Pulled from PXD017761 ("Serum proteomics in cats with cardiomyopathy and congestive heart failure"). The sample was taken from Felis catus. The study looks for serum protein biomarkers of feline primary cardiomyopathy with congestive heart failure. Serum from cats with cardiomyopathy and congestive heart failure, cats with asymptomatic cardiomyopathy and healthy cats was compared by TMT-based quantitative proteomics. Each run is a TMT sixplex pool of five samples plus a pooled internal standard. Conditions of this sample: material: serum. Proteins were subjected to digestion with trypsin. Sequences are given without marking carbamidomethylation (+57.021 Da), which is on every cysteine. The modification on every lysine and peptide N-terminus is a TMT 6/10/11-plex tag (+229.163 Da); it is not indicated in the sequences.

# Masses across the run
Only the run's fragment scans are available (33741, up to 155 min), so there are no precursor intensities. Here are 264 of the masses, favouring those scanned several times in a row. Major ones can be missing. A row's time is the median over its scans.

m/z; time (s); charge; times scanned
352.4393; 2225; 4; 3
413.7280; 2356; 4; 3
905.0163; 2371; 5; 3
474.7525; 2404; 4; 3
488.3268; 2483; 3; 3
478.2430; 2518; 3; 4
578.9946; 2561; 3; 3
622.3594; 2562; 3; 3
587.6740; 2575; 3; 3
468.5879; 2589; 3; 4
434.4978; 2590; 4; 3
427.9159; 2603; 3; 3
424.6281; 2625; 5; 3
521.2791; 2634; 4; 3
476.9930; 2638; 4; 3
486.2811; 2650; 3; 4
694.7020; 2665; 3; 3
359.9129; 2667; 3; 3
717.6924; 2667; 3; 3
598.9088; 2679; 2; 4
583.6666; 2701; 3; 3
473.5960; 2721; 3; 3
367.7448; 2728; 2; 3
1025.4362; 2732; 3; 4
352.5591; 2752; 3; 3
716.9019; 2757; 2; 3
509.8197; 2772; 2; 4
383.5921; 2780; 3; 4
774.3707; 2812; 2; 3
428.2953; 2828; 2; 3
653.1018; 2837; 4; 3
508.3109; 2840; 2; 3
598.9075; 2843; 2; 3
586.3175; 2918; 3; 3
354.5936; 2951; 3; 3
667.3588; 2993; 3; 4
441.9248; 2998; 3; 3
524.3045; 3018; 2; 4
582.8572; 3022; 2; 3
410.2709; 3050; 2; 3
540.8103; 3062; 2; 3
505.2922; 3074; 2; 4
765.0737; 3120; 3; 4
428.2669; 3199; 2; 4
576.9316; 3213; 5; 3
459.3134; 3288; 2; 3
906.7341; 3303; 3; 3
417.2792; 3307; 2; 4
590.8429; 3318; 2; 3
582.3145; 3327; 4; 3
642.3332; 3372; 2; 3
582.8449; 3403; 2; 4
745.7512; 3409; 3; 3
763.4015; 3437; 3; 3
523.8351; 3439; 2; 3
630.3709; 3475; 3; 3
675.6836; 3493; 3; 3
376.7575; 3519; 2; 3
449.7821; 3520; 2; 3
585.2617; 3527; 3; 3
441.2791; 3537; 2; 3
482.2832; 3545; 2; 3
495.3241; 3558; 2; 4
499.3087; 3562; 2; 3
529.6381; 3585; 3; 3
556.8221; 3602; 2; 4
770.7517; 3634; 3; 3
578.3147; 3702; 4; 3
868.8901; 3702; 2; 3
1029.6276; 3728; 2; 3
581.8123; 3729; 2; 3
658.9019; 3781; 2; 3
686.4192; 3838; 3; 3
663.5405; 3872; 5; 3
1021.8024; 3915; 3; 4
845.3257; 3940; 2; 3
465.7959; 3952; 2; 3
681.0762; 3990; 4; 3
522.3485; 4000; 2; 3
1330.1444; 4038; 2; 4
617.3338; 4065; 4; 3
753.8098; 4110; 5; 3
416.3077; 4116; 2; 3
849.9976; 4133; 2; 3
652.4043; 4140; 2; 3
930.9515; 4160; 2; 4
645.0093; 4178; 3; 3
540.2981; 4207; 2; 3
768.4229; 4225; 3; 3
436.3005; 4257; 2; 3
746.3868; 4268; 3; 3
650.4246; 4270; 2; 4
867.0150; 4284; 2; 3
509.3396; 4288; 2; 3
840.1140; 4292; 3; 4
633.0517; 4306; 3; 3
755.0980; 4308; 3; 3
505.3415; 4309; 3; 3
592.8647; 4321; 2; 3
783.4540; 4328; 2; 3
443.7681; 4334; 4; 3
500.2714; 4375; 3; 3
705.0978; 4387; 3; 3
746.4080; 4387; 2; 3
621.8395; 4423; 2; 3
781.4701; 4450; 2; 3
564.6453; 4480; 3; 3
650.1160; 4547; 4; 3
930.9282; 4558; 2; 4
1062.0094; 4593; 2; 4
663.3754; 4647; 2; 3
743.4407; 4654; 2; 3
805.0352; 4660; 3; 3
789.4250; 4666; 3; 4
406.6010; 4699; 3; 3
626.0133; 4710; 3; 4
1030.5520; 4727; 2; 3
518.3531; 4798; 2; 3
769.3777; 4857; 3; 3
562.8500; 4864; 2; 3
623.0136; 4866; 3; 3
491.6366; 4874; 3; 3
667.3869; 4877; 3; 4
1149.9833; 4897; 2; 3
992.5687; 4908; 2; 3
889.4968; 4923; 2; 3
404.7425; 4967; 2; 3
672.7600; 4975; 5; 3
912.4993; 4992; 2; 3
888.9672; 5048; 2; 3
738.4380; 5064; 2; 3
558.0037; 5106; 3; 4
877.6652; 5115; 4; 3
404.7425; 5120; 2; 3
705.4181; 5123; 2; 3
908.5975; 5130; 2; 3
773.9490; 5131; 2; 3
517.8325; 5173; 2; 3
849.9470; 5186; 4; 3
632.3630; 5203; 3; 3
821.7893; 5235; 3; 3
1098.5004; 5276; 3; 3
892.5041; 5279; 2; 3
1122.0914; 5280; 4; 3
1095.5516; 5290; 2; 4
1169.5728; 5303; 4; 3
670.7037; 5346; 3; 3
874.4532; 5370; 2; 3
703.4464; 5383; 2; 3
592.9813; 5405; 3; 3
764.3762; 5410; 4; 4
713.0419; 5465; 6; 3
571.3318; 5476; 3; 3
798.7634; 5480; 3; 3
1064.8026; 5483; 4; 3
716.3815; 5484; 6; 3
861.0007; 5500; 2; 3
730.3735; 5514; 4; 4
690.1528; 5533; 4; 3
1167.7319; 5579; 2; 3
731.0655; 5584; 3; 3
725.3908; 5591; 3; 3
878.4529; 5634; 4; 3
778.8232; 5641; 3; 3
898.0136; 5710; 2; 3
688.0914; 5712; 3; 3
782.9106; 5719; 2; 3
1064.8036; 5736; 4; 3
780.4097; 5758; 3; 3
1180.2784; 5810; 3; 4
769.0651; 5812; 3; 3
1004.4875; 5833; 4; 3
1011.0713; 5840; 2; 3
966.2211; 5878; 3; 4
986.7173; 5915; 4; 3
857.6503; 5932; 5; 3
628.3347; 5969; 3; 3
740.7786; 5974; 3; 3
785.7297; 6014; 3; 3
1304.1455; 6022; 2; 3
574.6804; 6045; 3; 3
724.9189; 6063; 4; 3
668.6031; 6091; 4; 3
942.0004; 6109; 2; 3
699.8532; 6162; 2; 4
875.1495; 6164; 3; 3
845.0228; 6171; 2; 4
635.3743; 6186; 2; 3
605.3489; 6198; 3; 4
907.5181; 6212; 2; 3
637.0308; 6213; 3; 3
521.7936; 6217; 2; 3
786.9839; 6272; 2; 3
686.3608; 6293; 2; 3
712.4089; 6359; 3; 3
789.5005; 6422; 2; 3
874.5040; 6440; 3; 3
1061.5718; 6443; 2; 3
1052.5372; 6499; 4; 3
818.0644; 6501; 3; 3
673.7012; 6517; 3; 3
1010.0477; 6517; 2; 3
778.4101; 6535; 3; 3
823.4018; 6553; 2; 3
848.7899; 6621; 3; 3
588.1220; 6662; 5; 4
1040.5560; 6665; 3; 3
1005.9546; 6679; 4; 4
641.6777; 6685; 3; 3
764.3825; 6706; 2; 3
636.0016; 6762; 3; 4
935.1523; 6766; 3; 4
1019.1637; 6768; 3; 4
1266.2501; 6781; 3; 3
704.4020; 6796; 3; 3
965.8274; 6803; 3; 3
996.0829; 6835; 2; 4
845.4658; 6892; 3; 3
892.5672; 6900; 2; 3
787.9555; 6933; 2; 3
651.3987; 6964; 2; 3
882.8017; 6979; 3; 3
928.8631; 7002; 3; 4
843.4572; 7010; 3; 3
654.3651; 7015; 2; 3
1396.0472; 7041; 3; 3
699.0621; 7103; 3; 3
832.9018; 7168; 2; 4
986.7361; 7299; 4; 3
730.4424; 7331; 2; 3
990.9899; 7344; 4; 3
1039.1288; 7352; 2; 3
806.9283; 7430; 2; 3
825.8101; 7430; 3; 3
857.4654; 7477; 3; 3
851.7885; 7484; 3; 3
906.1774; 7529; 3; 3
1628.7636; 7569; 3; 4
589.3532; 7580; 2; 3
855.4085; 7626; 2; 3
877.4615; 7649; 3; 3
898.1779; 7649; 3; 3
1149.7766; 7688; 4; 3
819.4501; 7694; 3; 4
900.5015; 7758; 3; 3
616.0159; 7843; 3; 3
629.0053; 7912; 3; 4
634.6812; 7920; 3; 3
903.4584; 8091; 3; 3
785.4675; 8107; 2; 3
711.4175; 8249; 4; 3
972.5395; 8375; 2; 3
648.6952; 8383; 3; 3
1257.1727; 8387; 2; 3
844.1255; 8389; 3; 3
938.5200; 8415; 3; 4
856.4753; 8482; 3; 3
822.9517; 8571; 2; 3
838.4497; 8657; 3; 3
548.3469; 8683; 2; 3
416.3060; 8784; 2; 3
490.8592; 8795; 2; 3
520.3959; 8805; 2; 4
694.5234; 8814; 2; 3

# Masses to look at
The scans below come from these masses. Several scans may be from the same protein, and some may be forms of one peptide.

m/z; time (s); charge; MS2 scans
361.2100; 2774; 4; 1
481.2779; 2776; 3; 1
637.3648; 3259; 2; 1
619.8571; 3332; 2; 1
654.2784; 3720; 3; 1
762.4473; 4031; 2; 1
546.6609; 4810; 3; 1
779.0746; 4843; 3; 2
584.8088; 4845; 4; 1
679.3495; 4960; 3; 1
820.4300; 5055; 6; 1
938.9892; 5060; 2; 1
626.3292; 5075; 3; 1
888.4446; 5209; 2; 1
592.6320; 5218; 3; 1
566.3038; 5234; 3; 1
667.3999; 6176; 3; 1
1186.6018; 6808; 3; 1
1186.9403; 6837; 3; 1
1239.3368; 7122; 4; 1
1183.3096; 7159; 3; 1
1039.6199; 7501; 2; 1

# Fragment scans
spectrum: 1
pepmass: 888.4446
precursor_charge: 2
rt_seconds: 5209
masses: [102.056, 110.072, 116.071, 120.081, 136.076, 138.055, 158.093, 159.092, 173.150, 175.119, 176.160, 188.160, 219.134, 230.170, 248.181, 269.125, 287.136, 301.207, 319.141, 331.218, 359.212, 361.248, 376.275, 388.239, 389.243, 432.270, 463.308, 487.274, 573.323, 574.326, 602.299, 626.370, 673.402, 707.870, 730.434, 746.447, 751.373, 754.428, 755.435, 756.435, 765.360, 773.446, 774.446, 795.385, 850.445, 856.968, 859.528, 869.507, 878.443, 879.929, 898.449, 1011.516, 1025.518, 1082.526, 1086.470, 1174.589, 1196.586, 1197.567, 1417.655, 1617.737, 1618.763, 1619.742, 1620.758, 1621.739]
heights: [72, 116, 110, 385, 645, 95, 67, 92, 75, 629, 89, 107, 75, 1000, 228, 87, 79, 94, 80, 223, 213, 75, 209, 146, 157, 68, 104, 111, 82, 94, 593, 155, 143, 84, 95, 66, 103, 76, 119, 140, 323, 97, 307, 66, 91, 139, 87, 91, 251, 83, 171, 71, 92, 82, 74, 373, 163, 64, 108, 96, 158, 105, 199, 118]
Fragment ions: y1 175.119; y6 751.373; y7 898.449; y8 1011.516; y9 1174.589; y11 1417.655; b1 359.212; b2 487.274; b3 602.299; b4 765.360; b5 878.443; b6 1025.518; b7 1082.526; b8 1196.586; y1-17 158.093; y2-17 287.136; a1 331.218; a5 850.445; parent-17^2+ 879.929; FGN internal 319.141; Imm-E 102.056; Imm-F 120.081; Imm-Y 136.076; whole tag 230.170
Peptide matches:
  EQDYIFGNYIER (99%)
Source protein: Inter-alpha-trypsin inhibitor heavy chain H3 (ITIH3, A0ABI8ADJ3)

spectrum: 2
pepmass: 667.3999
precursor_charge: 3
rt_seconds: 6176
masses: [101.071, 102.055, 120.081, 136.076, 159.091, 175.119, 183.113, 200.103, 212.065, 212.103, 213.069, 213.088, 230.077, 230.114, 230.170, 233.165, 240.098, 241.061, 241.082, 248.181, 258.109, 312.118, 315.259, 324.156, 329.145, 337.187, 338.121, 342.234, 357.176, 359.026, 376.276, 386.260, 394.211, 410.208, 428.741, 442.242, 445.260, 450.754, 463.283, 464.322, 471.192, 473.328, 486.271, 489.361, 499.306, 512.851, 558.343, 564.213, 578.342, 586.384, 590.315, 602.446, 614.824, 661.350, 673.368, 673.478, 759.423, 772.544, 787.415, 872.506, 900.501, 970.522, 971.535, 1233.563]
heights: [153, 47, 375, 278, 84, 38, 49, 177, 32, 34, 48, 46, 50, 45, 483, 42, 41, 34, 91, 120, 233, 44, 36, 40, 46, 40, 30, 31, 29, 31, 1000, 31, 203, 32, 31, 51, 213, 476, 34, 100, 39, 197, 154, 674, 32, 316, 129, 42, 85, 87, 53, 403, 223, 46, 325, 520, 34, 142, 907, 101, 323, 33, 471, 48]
Fragment ions: y1 376.276; y2 489.361; y3 602.446; y4 673.478; y5 772.544; b2 445.260; b3 558.343; b4 673.368; b5 787.415; b6 900.501; b7 971.535; a5 759.423; a6 872.506; AQ internal 200.103; DN internal 230.077; QE-28 internal 230.114; QE-18 internal 240.098; QE internal 258.109; AQE internal 329.145; QLD internal 357.176; Imm-Q 101.071; Imm-E 102.055; whole tag 230.170
Peptide matches:
  SQLDNLAQEVALLK (99%)
Source protein: C-type lectin domain family 3 member B (CLEC3B, A0ABI8ARZ4)

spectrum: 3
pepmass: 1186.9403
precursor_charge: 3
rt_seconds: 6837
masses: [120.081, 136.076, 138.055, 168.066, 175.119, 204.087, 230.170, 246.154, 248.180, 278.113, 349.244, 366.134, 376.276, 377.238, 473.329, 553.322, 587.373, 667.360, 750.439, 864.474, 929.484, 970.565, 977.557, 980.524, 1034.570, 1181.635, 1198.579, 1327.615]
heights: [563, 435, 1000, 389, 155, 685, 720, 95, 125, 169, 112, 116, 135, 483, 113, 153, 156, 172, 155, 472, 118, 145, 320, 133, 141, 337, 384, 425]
Fragment ions: y1 175.119; y2 246.154; y5 553.322; y6 667.360; y9 980.524; y11 1198.579; b1 377.238; b3 587.373; b4 750.439; b5 864.474; b6 977.557; b7 1034.570; b8 1181.635; a1 349.244; YN internal 278.113; Imm-F 120.081; Imm-Y 136.076; whole tag 230.170
Peptide matches:
  FPLYNLGFGNNLNYNFLESMALENHGLAR with an M+1 precursor (80%)
Source protein: Inter-alpha-trypsin inhibitor heavy chain H3 (ITIH3, A0ABI8ADJ3), if the peptide is right

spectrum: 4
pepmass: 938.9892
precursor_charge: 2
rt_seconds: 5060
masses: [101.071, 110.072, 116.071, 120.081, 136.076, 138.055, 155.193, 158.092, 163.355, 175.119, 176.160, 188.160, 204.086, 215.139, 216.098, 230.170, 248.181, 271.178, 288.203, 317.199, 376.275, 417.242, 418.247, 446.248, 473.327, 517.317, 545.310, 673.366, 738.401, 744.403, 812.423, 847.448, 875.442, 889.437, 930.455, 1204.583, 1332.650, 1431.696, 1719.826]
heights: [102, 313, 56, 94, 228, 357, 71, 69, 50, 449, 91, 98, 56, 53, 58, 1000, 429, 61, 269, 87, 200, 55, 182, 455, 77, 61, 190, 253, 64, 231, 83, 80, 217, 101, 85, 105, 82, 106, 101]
Fragment ions: y1 175.119; y2 288.203; y3 417.242; y8 889.437; y11 1204.583; y12 1332.650; y13 1431.696; b1 317.199; b2 446.248; b3 545.310; b4 673.366; b5 744.403; b6 875.442; y1-17 158.092; y2-17 271.178; a2 418.247; a3 517.317; a6 847.448; parent-17^2+ 930.455; QS internal 216.098; Imm-Q 101.071; whole tag 230.170
Peptide matches:
  SEVQAMLGQSAEELR (99%)
Source protein: Apolipoprotein E (NOP53, A0ABI7Y791)

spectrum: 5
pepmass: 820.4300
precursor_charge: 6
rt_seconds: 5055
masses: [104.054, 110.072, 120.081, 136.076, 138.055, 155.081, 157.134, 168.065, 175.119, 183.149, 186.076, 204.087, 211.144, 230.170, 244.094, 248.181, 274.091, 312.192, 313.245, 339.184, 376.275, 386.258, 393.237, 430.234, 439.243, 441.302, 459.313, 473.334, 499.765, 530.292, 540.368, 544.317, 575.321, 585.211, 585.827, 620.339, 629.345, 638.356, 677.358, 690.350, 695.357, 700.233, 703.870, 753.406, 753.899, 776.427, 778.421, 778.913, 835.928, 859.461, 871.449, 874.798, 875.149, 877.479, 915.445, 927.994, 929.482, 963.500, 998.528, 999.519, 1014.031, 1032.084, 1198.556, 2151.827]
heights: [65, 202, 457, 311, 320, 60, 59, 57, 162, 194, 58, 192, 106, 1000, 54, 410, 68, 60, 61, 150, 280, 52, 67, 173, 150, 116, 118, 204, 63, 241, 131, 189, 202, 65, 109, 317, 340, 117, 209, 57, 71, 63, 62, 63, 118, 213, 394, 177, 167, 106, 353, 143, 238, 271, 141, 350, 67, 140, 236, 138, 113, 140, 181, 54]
Fragment ions: y1 175.119; y5 575.321; y6 690.350; y9 915.445; y12 1198.556; y13^2+ 778.421; y14^2+ 835.928; y15^2+ 871.449; y16^2+ 927.994; y17^2+ 963.500; y18^2+ 1014.031; b1 393.237; b2 530.292; b3 677.358; b3^2+ 339.184; b4 776.427; b5 877.479; b5^2+ 439.243; b7^2+ 544.317; b9^2+ 638.356; b10^2+ 703.870; b11^2+ 753.406; b14^2+ 1032.084; b5-18 859.461; b5-18^2+ 430.234; b8-18^2+ 585.827; b9-18^2+ 629.345; PG internal 155.081; PL-28 internal 183.149; PL internal 211.144; NE internal 244.094; TPL internal 312.192; TK-18 internal 441.302; TK internal 459.313; PEDNE internal 585.211; Imm-M 104.054; Imm-H 110.072; Imm-F 120.081; Imm-Y 136.076; whole tag 230.170
Peptide matches:
  YHFVTPLTSMVVTKPEDNEDQTAIADKPGEGPADTEVAR with an M+1 precursor (95%)
Source protein: Inter-alpha-trypsin inhibitor heavy chain H3 (ITIH3, A0ABI8ADJ3)

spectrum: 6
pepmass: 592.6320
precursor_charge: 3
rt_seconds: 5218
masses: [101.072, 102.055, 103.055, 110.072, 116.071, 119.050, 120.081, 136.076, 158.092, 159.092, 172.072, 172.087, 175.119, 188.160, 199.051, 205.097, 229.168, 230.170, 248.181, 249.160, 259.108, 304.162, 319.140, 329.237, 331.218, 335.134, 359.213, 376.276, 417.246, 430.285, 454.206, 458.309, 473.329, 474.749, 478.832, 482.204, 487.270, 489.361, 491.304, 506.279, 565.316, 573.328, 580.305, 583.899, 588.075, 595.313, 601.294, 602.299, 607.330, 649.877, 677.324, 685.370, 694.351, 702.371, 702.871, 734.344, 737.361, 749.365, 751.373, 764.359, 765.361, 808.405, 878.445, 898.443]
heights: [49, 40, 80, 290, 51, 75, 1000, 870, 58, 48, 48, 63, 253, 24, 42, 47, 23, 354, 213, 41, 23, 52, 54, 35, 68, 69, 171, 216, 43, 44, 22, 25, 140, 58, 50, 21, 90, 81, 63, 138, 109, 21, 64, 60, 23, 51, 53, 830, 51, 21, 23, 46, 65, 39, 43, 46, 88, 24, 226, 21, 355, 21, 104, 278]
Same neutral mass as scan 1, at another charge and at about the same time. The peaks in common include scan 1's b1, b2, b3, b4, b5, y1, y6 and y7.
Fragment ions: y1 175.119; y2 304.162; y3 417.246; y4 580.305; y5 694.351; y6 751.373; y7 898.443; b1 359.213; b2 487.270; b3 602.299; b4 765.361; b5 878.445; y1-17 158.092; y5-17 677.324; y6-17 734.344; a1 331.218; GN internal 172.072; FG internal 205.097; FGN internal 319.140; GNY internal 335.134; FGNY internal 482.204; Imm-Q 101.072; Imm-E 102.055; Imm-F 120.081; Imm-Y 136.076; whole tag 230.170
Peptide matches:
  EQDYIFGNYIER (99%)
Source protein: Inter-alpha-trypsin inhibitor heavy chain H3 (ITIH3, A0ABI8ADJ3)

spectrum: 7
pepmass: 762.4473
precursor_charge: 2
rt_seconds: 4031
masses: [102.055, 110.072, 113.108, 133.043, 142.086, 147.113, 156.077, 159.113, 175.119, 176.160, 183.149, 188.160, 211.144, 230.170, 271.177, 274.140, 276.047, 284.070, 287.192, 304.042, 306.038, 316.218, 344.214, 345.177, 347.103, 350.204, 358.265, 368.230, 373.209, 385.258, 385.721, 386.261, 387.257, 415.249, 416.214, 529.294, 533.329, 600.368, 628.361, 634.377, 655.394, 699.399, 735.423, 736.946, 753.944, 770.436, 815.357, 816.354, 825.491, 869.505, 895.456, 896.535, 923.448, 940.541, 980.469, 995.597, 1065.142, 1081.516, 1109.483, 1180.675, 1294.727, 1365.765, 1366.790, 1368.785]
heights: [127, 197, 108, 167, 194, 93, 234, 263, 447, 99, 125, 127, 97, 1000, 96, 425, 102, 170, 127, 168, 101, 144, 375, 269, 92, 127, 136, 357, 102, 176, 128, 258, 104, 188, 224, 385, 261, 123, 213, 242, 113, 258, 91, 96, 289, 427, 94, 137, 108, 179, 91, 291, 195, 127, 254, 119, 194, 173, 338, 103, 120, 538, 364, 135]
Fragment ions: y1 175.119; y3 385.258; y6 655.394; y8 825.491; y9 896.535; y10 995.597; y12 1180.675; b1 344.214; b2 415.249; b3 529.294; b4 628.361; b5 699.399; b6 770.436; b7 869.505; b8 940.541; y2-17 271.177; y3-17 368.230; a1 316.218; a2 387.257; a4 600.368; whole tag 230.170
Peptide matches:
  NANVAAVAAQPLR (99%)
Source protein: Apolipoprotein E (NOP53, A0ABI7Y791)

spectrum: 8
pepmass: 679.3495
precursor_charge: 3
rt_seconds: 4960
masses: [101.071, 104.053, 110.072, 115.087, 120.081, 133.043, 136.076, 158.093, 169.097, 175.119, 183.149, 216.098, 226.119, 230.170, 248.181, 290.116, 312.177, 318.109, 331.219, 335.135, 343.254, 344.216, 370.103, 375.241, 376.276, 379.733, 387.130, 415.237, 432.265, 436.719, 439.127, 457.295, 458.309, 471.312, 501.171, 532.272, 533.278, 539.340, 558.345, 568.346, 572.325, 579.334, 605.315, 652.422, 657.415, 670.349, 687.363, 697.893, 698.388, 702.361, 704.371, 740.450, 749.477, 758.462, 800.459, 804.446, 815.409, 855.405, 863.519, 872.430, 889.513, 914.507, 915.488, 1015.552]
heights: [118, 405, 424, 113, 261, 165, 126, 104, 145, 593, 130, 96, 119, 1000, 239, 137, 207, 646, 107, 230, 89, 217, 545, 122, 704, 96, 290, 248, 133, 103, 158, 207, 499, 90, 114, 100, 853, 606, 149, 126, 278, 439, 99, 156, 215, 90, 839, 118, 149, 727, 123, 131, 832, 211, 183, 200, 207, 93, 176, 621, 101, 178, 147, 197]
Fragment ions: y1 175.119; y4 458.309; y7 800.459; y8 914.507; y9 1015.552; b1 344.216; b2 457.295; b3 572.325; b5 815.409; b6 872.430; y1-17 158.093; y6-17 670.349; b6-17 855.405; Imm-Q 101.071; Imm-M 104.053; whole tag 230.170
Peptide matches:
  NIDDQGM(ox)TNINDGLLR with an M+2 precursor (99%)
Source protein: Inter-alpha-trypsin inhibitor heavy chain H3 (ITIH3, A0ABI8ADJ3)

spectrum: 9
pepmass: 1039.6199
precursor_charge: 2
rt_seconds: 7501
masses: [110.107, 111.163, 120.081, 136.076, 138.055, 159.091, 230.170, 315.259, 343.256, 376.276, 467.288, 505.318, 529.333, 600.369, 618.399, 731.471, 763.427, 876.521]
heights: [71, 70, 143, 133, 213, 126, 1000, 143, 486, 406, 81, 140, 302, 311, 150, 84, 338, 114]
Fragment ions: y1 376.276; y2 505.318; y3 618.399; b1 343.256; b2 529.333; b3 600.369; b4 763.427; b5 876.521; a1 315.259; Imm-Y 136.076; Imm-W 159.091; whole tag 230.170
Peptide matches:
  LWAYLTIEQLLEK (99%)
Source protein: Inter-alpha-trypsin inhibitor heavy chain H3 (ITIH3, A0ABI8ADJ3)

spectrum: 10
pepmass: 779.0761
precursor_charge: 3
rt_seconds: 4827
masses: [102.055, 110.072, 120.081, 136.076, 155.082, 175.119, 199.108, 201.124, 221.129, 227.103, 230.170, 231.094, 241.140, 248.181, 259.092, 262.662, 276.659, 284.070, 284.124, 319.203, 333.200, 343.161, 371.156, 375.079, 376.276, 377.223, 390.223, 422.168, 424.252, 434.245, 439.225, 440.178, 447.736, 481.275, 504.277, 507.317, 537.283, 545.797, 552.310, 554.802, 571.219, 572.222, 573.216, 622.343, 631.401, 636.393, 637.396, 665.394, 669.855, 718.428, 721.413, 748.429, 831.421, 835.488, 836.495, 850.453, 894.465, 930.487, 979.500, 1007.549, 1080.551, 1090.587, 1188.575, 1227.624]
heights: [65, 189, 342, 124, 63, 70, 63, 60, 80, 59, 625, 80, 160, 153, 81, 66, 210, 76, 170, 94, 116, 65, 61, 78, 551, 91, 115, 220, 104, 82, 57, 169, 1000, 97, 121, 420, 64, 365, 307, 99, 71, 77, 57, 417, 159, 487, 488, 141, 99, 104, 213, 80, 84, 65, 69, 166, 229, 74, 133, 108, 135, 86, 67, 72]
Fragment ions: y1 376.276; y2 507.317; y3 622.343; y4 721.413; y5 850.453; y6 979.500; y7 1080.551; y8 1227.624; b2 424.252; b3 481.275; b3^2+ 241.140; b4 552.310; b4^2+ 276.659; b5 665.394; b5^2+ 333.200; b6^2+ 390.223; b7 894.465; b7^2+ 447.736; b8 1007.549; b8^2+ 504.277; b9^2+ 554.802; b7-17^2+ 439.225; b9-18 1090.587; b9-18^2+ 545.797; b11-18^2+ 669.855; a5 637.396; EE internal 259.092; IND internal 343.161; Imm-E 102.055; Imm-H 110.072; Imm-F 120.081; whole tag 230.170
Peptide matches:
  GHGAINDLTFTEEVDMK (99%)
Source protein: Inter-alpha-trypsin inhibitor heavy chain H3 (ITIH3, A0ABI8ADJ3)

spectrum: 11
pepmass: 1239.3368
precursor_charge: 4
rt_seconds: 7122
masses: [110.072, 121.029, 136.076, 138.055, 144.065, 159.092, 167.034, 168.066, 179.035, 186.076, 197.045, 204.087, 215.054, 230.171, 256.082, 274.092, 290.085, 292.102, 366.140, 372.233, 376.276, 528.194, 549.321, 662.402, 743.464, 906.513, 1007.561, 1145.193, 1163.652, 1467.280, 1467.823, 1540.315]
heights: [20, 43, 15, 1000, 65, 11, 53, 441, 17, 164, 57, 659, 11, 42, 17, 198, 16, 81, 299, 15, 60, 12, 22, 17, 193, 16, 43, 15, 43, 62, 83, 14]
Fragment ions: y1 376.276; y5 743.464; y5^2+ 372.233; y6 906.513; y7 1007.561; y9 1163.652; b3 549.321; b4 662.402; HexNAc fragment 138.055; HexNAc fragment 144.065; HexNAc-2H2O 168.066; HexNAc-H2O 186.076; HexNAc 204.087; NeuAc-H2O 274.092; NeuAc 292.102; HexHexNAc 366.140; Hex2HexNAc 528.194; Y1^2+ 1467.280; Y1+Fuc^2+ 1540.315; Imm-Y 136.076; whole tag 230.171
Peptide matches:
  TAFITN(HexNAc4Hex6Fuc1NeuAc1)FTLTIDGVTYPGNVK with an M+2 precursor (90%)
Source protein: Inter-alpha-trypsin inhibitor heavy chain H3 (ITIH3, A0ABI8ADJ3)

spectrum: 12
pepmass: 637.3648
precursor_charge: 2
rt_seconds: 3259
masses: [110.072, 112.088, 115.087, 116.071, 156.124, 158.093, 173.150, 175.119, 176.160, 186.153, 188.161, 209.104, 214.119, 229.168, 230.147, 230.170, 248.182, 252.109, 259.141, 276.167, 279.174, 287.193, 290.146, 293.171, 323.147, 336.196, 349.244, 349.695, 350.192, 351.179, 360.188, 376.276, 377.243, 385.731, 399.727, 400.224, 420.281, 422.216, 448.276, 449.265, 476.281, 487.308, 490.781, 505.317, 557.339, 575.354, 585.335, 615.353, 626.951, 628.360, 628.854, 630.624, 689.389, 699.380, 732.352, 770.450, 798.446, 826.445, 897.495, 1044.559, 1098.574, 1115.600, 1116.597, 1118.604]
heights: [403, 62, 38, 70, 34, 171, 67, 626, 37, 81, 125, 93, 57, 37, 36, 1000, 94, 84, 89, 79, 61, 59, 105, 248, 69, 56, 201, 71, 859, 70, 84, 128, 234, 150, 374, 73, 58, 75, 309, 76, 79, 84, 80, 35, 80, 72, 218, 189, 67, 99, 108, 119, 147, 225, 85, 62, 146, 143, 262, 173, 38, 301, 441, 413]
Fragment ions: y1 175.119; y2 276.167; y4 476.281; y5 575.354; y6 689.389; y7 826.445; y8 897.495; b1 377.243; b2 448.276; b3 585.335; b4 699.380; b4^2+ 350.192; b5 798.446; b5^2+ 399.727; b6^2+ 449.265; y1-17 158.093; y2-17 259.141; y3-17 360.188; y5-18^2+ 279.174; y6-18^2+ 336.196; b7-18^2+ 490.781; a1 349.244; a2 420.281; a3 557.339; a5 770.450; parent-18^2+ 628.360; parent-17^2+ 628.854; AH internal 209.104; NV internal 214.119; HN internal 252.109; AHN internal 323.147; HNV internal 351.179; AHNV internal 422.216; Imm-H 110.072; Imm-R-17 112.088; whole tag 230.170
Peptide matches:
  FAHNVVTTR (99%)
Source protein: Inter-alpha-trypsin inhibitor heavy chain H3 (ITIH3, A0ABI8ADJ3)

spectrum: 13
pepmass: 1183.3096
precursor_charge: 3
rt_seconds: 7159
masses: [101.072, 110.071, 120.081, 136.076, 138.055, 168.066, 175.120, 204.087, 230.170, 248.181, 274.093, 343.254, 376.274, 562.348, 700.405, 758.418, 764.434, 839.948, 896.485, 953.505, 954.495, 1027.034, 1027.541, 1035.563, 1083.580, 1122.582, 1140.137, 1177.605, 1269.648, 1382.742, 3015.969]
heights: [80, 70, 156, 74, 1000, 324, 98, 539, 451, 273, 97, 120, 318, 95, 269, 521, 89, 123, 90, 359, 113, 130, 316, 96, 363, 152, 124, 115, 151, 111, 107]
Fragment ions: y1 376.274; y2 562.348; y4 764.434; y7 1035.563; y8 1122.582; y9 1269.648; y10 1382.742; b1 343.254; b4 700.405; b9^2+ 758.418; b10^2+ 839.948; b11^2+ 896.485; b12^2+ 953.505; b13^2+ 1027.034; b14^2+ 1083.580; b15^2+ 1140.137; parent-17^3+ 1177.605; Imm-F 120.081; Imm-Y 136.076; whole tag 230.170; b13^2+ isotope 1027.541
Peptide matches:
  ILEDVKEDDYLNFILFSGDVTTWK (99%)
Source protein: Inter-alpha-trypsin inhibitor heavy chain H3 (ITIH3, A0ABI8ADJ3)

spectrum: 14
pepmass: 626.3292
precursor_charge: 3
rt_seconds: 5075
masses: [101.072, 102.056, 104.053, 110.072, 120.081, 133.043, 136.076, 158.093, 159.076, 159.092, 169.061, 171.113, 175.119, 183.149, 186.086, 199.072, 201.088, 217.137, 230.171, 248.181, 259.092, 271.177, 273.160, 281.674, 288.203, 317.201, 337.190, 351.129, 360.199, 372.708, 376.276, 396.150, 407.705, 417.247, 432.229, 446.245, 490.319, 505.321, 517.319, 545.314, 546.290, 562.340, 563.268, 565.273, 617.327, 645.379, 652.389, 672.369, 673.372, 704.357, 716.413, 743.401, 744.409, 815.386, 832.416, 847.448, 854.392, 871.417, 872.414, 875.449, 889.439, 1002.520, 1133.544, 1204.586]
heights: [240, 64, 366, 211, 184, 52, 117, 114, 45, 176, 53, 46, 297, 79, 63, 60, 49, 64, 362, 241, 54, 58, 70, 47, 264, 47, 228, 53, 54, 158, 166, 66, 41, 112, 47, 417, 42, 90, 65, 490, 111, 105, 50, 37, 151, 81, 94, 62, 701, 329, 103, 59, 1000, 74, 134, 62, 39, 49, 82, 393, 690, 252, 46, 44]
Same neutral mass as scan 4, in a different charge state and at about the same time. Recurring here: that scan's b3, b4, b5, b6, y1, y2, y3 and y8.
Fragment ions: y1 175.119; y2 288.203; y3 417.247; y4 546.290; y5 617.327; y6 704.357; y7 832.416; y8 889.439; y9 1002.520; b1 317.201; b2 446.245; b3 545.314; b4 673.372; b5 744.409; b6 875.449; y1-17 158.093; y2-17 271.177; y7-17 815.386; y7-18^2+ 407.705; y8-17 872.414; a3 517.319; a4 645.379; a5 716.413; SA internal 159.076; LG internal 171.113; GQ internal 186.086; AE internal 201.088; EE internal 259.092; Imm-Q 101.072; Imm-E 102.056; Imm-M 104.053; whole tag 230.171
Peptide matches:
  SEVQAMLGQSAEELR (99%)
Source protein: Apolipoprotein E (NOP53, A0ABI7Y791)

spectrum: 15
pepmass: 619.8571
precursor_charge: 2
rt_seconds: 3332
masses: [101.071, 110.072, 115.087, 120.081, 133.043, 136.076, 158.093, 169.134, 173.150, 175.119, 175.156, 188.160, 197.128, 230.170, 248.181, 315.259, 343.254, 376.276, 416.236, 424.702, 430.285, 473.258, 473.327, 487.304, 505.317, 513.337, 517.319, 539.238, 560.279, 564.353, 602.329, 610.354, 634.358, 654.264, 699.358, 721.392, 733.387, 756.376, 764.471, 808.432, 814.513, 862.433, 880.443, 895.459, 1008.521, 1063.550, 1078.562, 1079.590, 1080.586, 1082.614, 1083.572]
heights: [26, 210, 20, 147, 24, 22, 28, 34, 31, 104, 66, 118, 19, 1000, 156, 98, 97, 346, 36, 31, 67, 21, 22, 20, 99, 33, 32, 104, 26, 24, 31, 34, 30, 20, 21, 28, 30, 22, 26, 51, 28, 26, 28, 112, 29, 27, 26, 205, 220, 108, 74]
Fragment ions: y1 376.276; y2 505.317; y3 634.358; y4 721.392; y5 808.432; y6 895.459; b1 343.254; b2 430.285; b3 517.319; b5 733.387; b6 862.433; y2-18 487.304; a1 315.259; parent-18^2+ 610.354; whole tag 230.170
Peptide matches:
  LSSSEEK with an M+1 precursor (99%)
Source protein: F5/8 type C domain-containing protein (F5, A0ABI7W9T0)

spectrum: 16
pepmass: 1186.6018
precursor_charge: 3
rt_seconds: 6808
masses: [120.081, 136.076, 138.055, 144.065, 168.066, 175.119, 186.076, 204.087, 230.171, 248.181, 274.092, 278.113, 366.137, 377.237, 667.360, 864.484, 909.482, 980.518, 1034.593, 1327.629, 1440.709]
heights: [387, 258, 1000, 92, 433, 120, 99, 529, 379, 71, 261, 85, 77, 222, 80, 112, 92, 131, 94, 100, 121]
Fragment ions: y1 175.119; y6 667.360; y8 909.482; y9 980.518; y12 1327.629; y13 1440.709; b1 377.237; b5 864.484; b7 1034.593; Imm-F 120.081; Imm-Y 136.076; whole tag 230.171
Peptide matches:
  FPLYNLGFGNNLNYNFLESMALENHGLAR (90%)
Source protein: Inter-alpha-trypsin inhibitor heavy chain H3 (ITIH3, A0ABI8ADJ3)

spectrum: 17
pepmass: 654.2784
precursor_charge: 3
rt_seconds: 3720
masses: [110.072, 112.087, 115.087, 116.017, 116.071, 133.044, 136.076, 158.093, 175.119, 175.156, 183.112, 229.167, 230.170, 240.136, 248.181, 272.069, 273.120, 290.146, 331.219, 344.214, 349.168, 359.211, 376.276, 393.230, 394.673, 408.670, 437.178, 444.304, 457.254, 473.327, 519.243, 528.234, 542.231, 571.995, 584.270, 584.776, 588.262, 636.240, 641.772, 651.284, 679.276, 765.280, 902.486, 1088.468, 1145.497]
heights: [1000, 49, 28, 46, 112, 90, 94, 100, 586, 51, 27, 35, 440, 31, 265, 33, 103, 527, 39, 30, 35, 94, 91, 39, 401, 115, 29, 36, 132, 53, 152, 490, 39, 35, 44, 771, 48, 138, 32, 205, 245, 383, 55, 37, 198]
Fragment ions: none made
Peptide matches: none found

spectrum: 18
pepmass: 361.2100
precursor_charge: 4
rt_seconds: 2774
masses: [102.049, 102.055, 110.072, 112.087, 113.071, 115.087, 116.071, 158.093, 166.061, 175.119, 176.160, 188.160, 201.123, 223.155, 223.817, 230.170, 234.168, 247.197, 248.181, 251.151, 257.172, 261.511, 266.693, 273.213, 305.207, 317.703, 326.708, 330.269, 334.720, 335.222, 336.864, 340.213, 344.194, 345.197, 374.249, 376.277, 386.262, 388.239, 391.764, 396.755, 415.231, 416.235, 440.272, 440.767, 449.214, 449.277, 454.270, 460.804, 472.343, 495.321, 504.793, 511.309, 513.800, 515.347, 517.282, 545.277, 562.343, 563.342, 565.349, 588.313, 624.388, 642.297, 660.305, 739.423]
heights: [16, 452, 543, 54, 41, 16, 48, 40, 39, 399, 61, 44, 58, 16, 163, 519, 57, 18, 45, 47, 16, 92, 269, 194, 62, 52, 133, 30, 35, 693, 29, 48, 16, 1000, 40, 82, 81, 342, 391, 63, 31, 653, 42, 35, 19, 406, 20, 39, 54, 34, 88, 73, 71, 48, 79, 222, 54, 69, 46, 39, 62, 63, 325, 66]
Fragment ions: y1 175.119; y2^2+ 266.693; y3^2+ 335.222; y3^3+ 223.817; y4^2+ 391.764; y4^3+ 261.511; y5^2+ 449.277; y6^2+ 513.800; b1 345.197; b2 416.235; b3 545.277; b4 660.305; y1-17 158.093; y2-17 515.347; y3-17^2+ 326.708; y5-18^2+ 440.272; y5-17^2+ 440.767; y6-18^2+ 504.793; b4-18 642.297; a2 388.239; a3 517.282; LH-28 internal 223.155; LH internal 251.151; HK internal 495.321; Imm-E 102.055; Imm-H 110.072; Imm-R-17 112.087; whole tag 230.170
Peptide matches:
  DAEDLHKR (99%)
Source protein: Apolipoprotein E (NOP53, A0ABI7Y791)

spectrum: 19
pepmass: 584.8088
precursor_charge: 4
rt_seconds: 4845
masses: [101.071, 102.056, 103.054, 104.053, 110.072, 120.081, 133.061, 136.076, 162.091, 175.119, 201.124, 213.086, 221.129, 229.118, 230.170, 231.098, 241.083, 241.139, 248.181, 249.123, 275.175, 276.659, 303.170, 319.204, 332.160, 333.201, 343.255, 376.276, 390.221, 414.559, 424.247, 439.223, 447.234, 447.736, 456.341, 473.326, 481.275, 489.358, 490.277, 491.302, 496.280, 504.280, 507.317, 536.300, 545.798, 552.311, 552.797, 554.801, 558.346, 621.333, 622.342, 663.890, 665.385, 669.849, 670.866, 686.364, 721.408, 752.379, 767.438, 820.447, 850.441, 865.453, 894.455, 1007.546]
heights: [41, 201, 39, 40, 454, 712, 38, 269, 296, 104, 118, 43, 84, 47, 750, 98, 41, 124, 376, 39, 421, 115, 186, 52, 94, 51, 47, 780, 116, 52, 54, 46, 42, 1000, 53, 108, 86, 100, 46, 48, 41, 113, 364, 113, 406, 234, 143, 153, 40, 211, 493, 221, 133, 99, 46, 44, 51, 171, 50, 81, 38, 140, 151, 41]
Fragment ions: y1 376.276; y2 507.317; y3 622.342; y4 721.408; y5 850.441; b2 424.247; b3 481.275; b3^2+ 241.139; b4 552.311; b4^2+ 276.659; b5 665.385; b5^2+ 333.201; b6^2+ 390.221; b7 894.455; b7^2+ 447.736; b8 1007.546; b8^2+ 504.280; b9^2+ 554.801; b7-17^2+ 439.223; b9-18^2+ 545.798; b11-18^2+ 669.849; DL-28 internal 201.124; TE-18 internal 213.086; TF-28 internal 221.129; DL internal 229.118; TE internal 231.098; TF internal 249.123; Imm-E 102.056; Imm-M 104.053; Imm-H 110.072; Imm-F 120.081; whole tag 230.170
Peptide matches:
  GHGAINDLTFTEEVDMK with an M+1 precursor (99%)
Source protein: Inter-alpha-trypsin inhibitor heavy chain H3 (ITIH3, A0ABI8ADJ3)

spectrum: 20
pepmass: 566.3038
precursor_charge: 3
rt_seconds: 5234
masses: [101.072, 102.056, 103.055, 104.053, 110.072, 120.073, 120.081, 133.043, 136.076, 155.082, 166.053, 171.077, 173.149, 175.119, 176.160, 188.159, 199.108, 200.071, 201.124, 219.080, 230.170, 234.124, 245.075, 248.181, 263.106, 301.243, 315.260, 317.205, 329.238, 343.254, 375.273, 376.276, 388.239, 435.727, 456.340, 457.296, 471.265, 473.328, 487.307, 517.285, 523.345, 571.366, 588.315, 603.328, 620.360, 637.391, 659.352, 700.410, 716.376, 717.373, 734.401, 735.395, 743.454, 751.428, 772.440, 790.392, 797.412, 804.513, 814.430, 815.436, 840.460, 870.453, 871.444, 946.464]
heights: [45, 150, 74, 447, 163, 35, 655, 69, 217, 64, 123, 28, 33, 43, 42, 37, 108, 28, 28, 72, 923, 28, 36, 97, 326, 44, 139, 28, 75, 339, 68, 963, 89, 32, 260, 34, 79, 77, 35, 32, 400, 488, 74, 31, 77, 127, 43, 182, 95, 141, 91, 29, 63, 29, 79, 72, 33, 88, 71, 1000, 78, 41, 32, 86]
Fragment ions: y1 376.276; y2 523.345; y3 637.391; y4 751.428; b1 343.254; b2 456.340; b3 571.366; b4 700.410; b5 815.436; y3-17 620.360; y4-17 734.401; a1 315.260; DE internal 245.075; Imm-E 102.056; Imm-M 104.053; Imm-F 120.081; whole tag 230.170
Peptide matches:
  LLDEDMNNFK (99%)
Source protein: Inter-alpha-trypsin inhibitor heavy chain H3 (ITIH3, A0ABI8ADJ3)

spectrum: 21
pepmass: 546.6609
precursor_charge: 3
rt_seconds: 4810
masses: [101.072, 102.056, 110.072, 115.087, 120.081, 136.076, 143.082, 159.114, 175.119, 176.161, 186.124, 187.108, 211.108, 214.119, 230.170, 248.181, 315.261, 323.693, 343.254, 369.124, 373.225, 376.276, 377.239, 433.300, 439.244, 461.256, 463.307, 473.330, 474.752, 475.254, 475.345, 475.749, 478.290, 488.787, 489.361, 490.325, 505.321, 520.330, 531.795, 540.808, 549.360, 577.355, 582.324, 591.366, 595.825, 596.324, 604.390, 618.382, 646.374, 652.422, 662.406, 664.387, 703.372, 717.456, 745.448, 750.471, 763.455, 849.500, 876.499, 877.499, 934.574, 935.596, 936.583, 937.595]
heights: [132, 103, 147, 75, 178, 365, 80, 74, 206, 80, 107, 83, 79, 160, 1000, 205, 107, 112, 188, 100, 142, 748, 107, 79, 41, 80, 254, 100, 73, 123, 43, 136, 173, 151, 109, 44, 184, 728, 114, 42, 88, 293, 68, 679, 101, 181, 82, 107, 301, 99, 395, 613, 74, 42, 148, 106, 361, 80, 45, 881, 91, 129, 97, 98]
Fragment ions: y1 376.276; y2 463.307; y3 520.330; y4 591.366; y5 662.406; b1 377.239; b2 478.290; b3 577.355; b4 664.387; b5 763.455; b6 877.499; b4-18 646.374; b5-18 745.448; a3 549.360; a6 849.500; AA-28 internal 115.087; AA internal 143.082; VS-28 internal 159.114; VN-28 internal 186.124; VS internal 187.108; VN internal 214.119; Imm-F 120.081; whole tag 230.170
Peptide matches:
  FTVSVNVAAGSK (99%)
Source protein: Inter-alpha-trypsin inhibitor heavy chain H3 (ITIH3, A0ABI8ADJ3)

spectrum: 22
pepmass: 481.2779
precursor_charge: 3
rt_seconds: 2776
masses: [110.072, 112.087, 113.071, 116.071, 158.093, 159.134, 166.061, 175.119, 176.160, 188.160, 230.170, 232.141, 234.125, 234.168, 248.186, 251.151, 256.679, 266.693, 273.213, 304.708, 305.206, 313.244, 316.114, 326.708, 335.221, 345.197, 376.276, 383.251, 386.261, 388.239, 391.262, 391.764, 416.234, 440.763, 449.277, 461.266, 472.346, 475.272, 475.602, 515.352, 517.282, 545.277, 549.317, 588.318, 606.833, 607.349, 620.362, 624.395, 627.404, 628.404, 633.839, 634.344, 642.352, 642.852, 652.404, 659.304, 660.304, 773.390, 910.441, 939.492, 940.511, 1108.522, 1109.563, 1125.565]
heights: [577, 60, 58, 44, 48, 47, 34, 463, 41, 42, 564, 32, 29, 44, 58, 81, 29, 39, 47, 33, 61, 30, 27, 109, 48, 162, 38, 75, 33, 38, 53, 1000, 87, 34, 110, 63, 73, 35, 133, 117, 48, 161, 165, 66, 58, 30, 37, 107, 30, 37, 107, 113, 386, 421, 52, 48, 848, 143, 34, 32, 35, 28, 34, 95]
The same neutral mass as scan 18, at another charge and at about the same time. Recurring here: scan 18's b2, b3, b4, y1, y2^2+, y3^2+, y4^2+ and y5^2+.
Fragment ions: y1 175.119; y2^2+ 266.693; y3^2+ 335.221; y4^2+ 391.764; y5^2+ 449.277; y7^2+ 549.317; b1 345.197; b2 416.234; b3 545.277; b4 660.304; b5 773.390; b6 910.441; y1-17 158.093; y2-17 515.352; y3-17 652.404; y3-17^2+ 326.708; y4-17^2+ 383.251; y5-17^2+ 440.763; a2 388.239; a3 517.282; parent-18^3+ 475.272; parent-17^3+ 475.602; LH internal 251.151; AED internal 316.114; Imm-H 110.072; Imm-R-17 112.087; whole tag 230.170
Peptide matches:
  DAEDLHKR (99%)
Source protein: Apolipoprotein E (NOP53, A0ABI7Y791)

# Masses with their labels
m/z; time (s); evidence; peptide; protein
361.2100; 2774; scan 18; DAEDLHKR; NOP53
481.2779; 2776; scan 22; DAEDLHKR; NOP53
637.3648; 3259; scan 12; FAHNVVTTR; ITIH3
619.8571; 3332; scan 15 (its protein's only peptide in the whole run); LSSSEEK with an M+1 precursor; F5/8 type C domain-containing protein (A0ABI7W9T0) (rests on one peptide)
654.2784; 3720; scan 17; unknown; -
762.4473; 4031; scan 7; NANVAAVAAQPLR; NOP53
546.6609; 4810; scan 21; FTVSVNVAAGSK; ITIH3
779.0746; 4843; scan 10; GHGAINDLTFTEEVDMK; ITIH3
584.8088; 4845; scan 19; GHGAINDLTFTEEVDMK with an M+1 precursor; ITIH3
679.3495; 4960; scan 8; NIDDQGM(ox)TNINDGLLR with an M+2 precursor; ITIH3
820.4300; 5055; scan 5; YHFVTPLTSMVVTKPEDNEDQTAIADKPGEGPADTEVAR with an M+1 precursor; ITIH3
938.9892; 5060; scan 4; SEVQAMLGQSAEELR; NOP53
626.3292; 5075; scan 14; SEVQAMLGQSAEELR; NOP53
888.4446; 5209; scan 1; EQDYIFGNYIER; ITIH3
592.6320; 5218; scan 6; EQDYIFGNYIER; ITIH3
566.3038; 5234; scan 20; LLDEDMNNFK; ITIH3
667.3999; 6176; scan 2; SQLDNLAQEVALLK; CLEC3B
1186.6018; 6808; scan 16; FPLYNLGFGNNLNYNFLESMALENHGLAR; ITIH3
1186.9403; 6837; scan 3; FPLYNLGFGNNLNYNFLESMALENHGLAR with an M+1 precursor (uncertain); ITIH3, if the peptide is right
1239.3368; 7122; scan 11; TAFITN(HexNAc4Hex6Fuc1NeuAc1)FTLTIDGVTYPGNVK with an M+2 precursor; ITIH3
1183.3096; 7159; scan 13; ILEDVKEDDYLNFILFSGDVTTWK; ITIH3
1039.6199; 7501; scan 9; LWAYLTIEQLLEK; ITIH3

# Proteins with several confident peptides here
- Scans 1, 5, 6, 8, 9, 10, 11, 12, 13, 16, 19, 20 and 21: 11 peptides of Inter-alpha-trypsin inhibitor heavy chain H3 (ITIH3, A0ABI8ADJ3). These scans cover residues 51-59, 79-99, 131-142, 303-326, 346-361, 413-441, 500-509, 514-530, 538-562 and 585-623 of its 884 residues. Scan 3 may belong here too.
- Scans 4, 7, 14, 18 and 22: 3 peptides of Apolipoprotein E (NOP53, A0ABI7Y791). These scans cover residues 125-139, 156-163 and 197-209 of its 293 residues.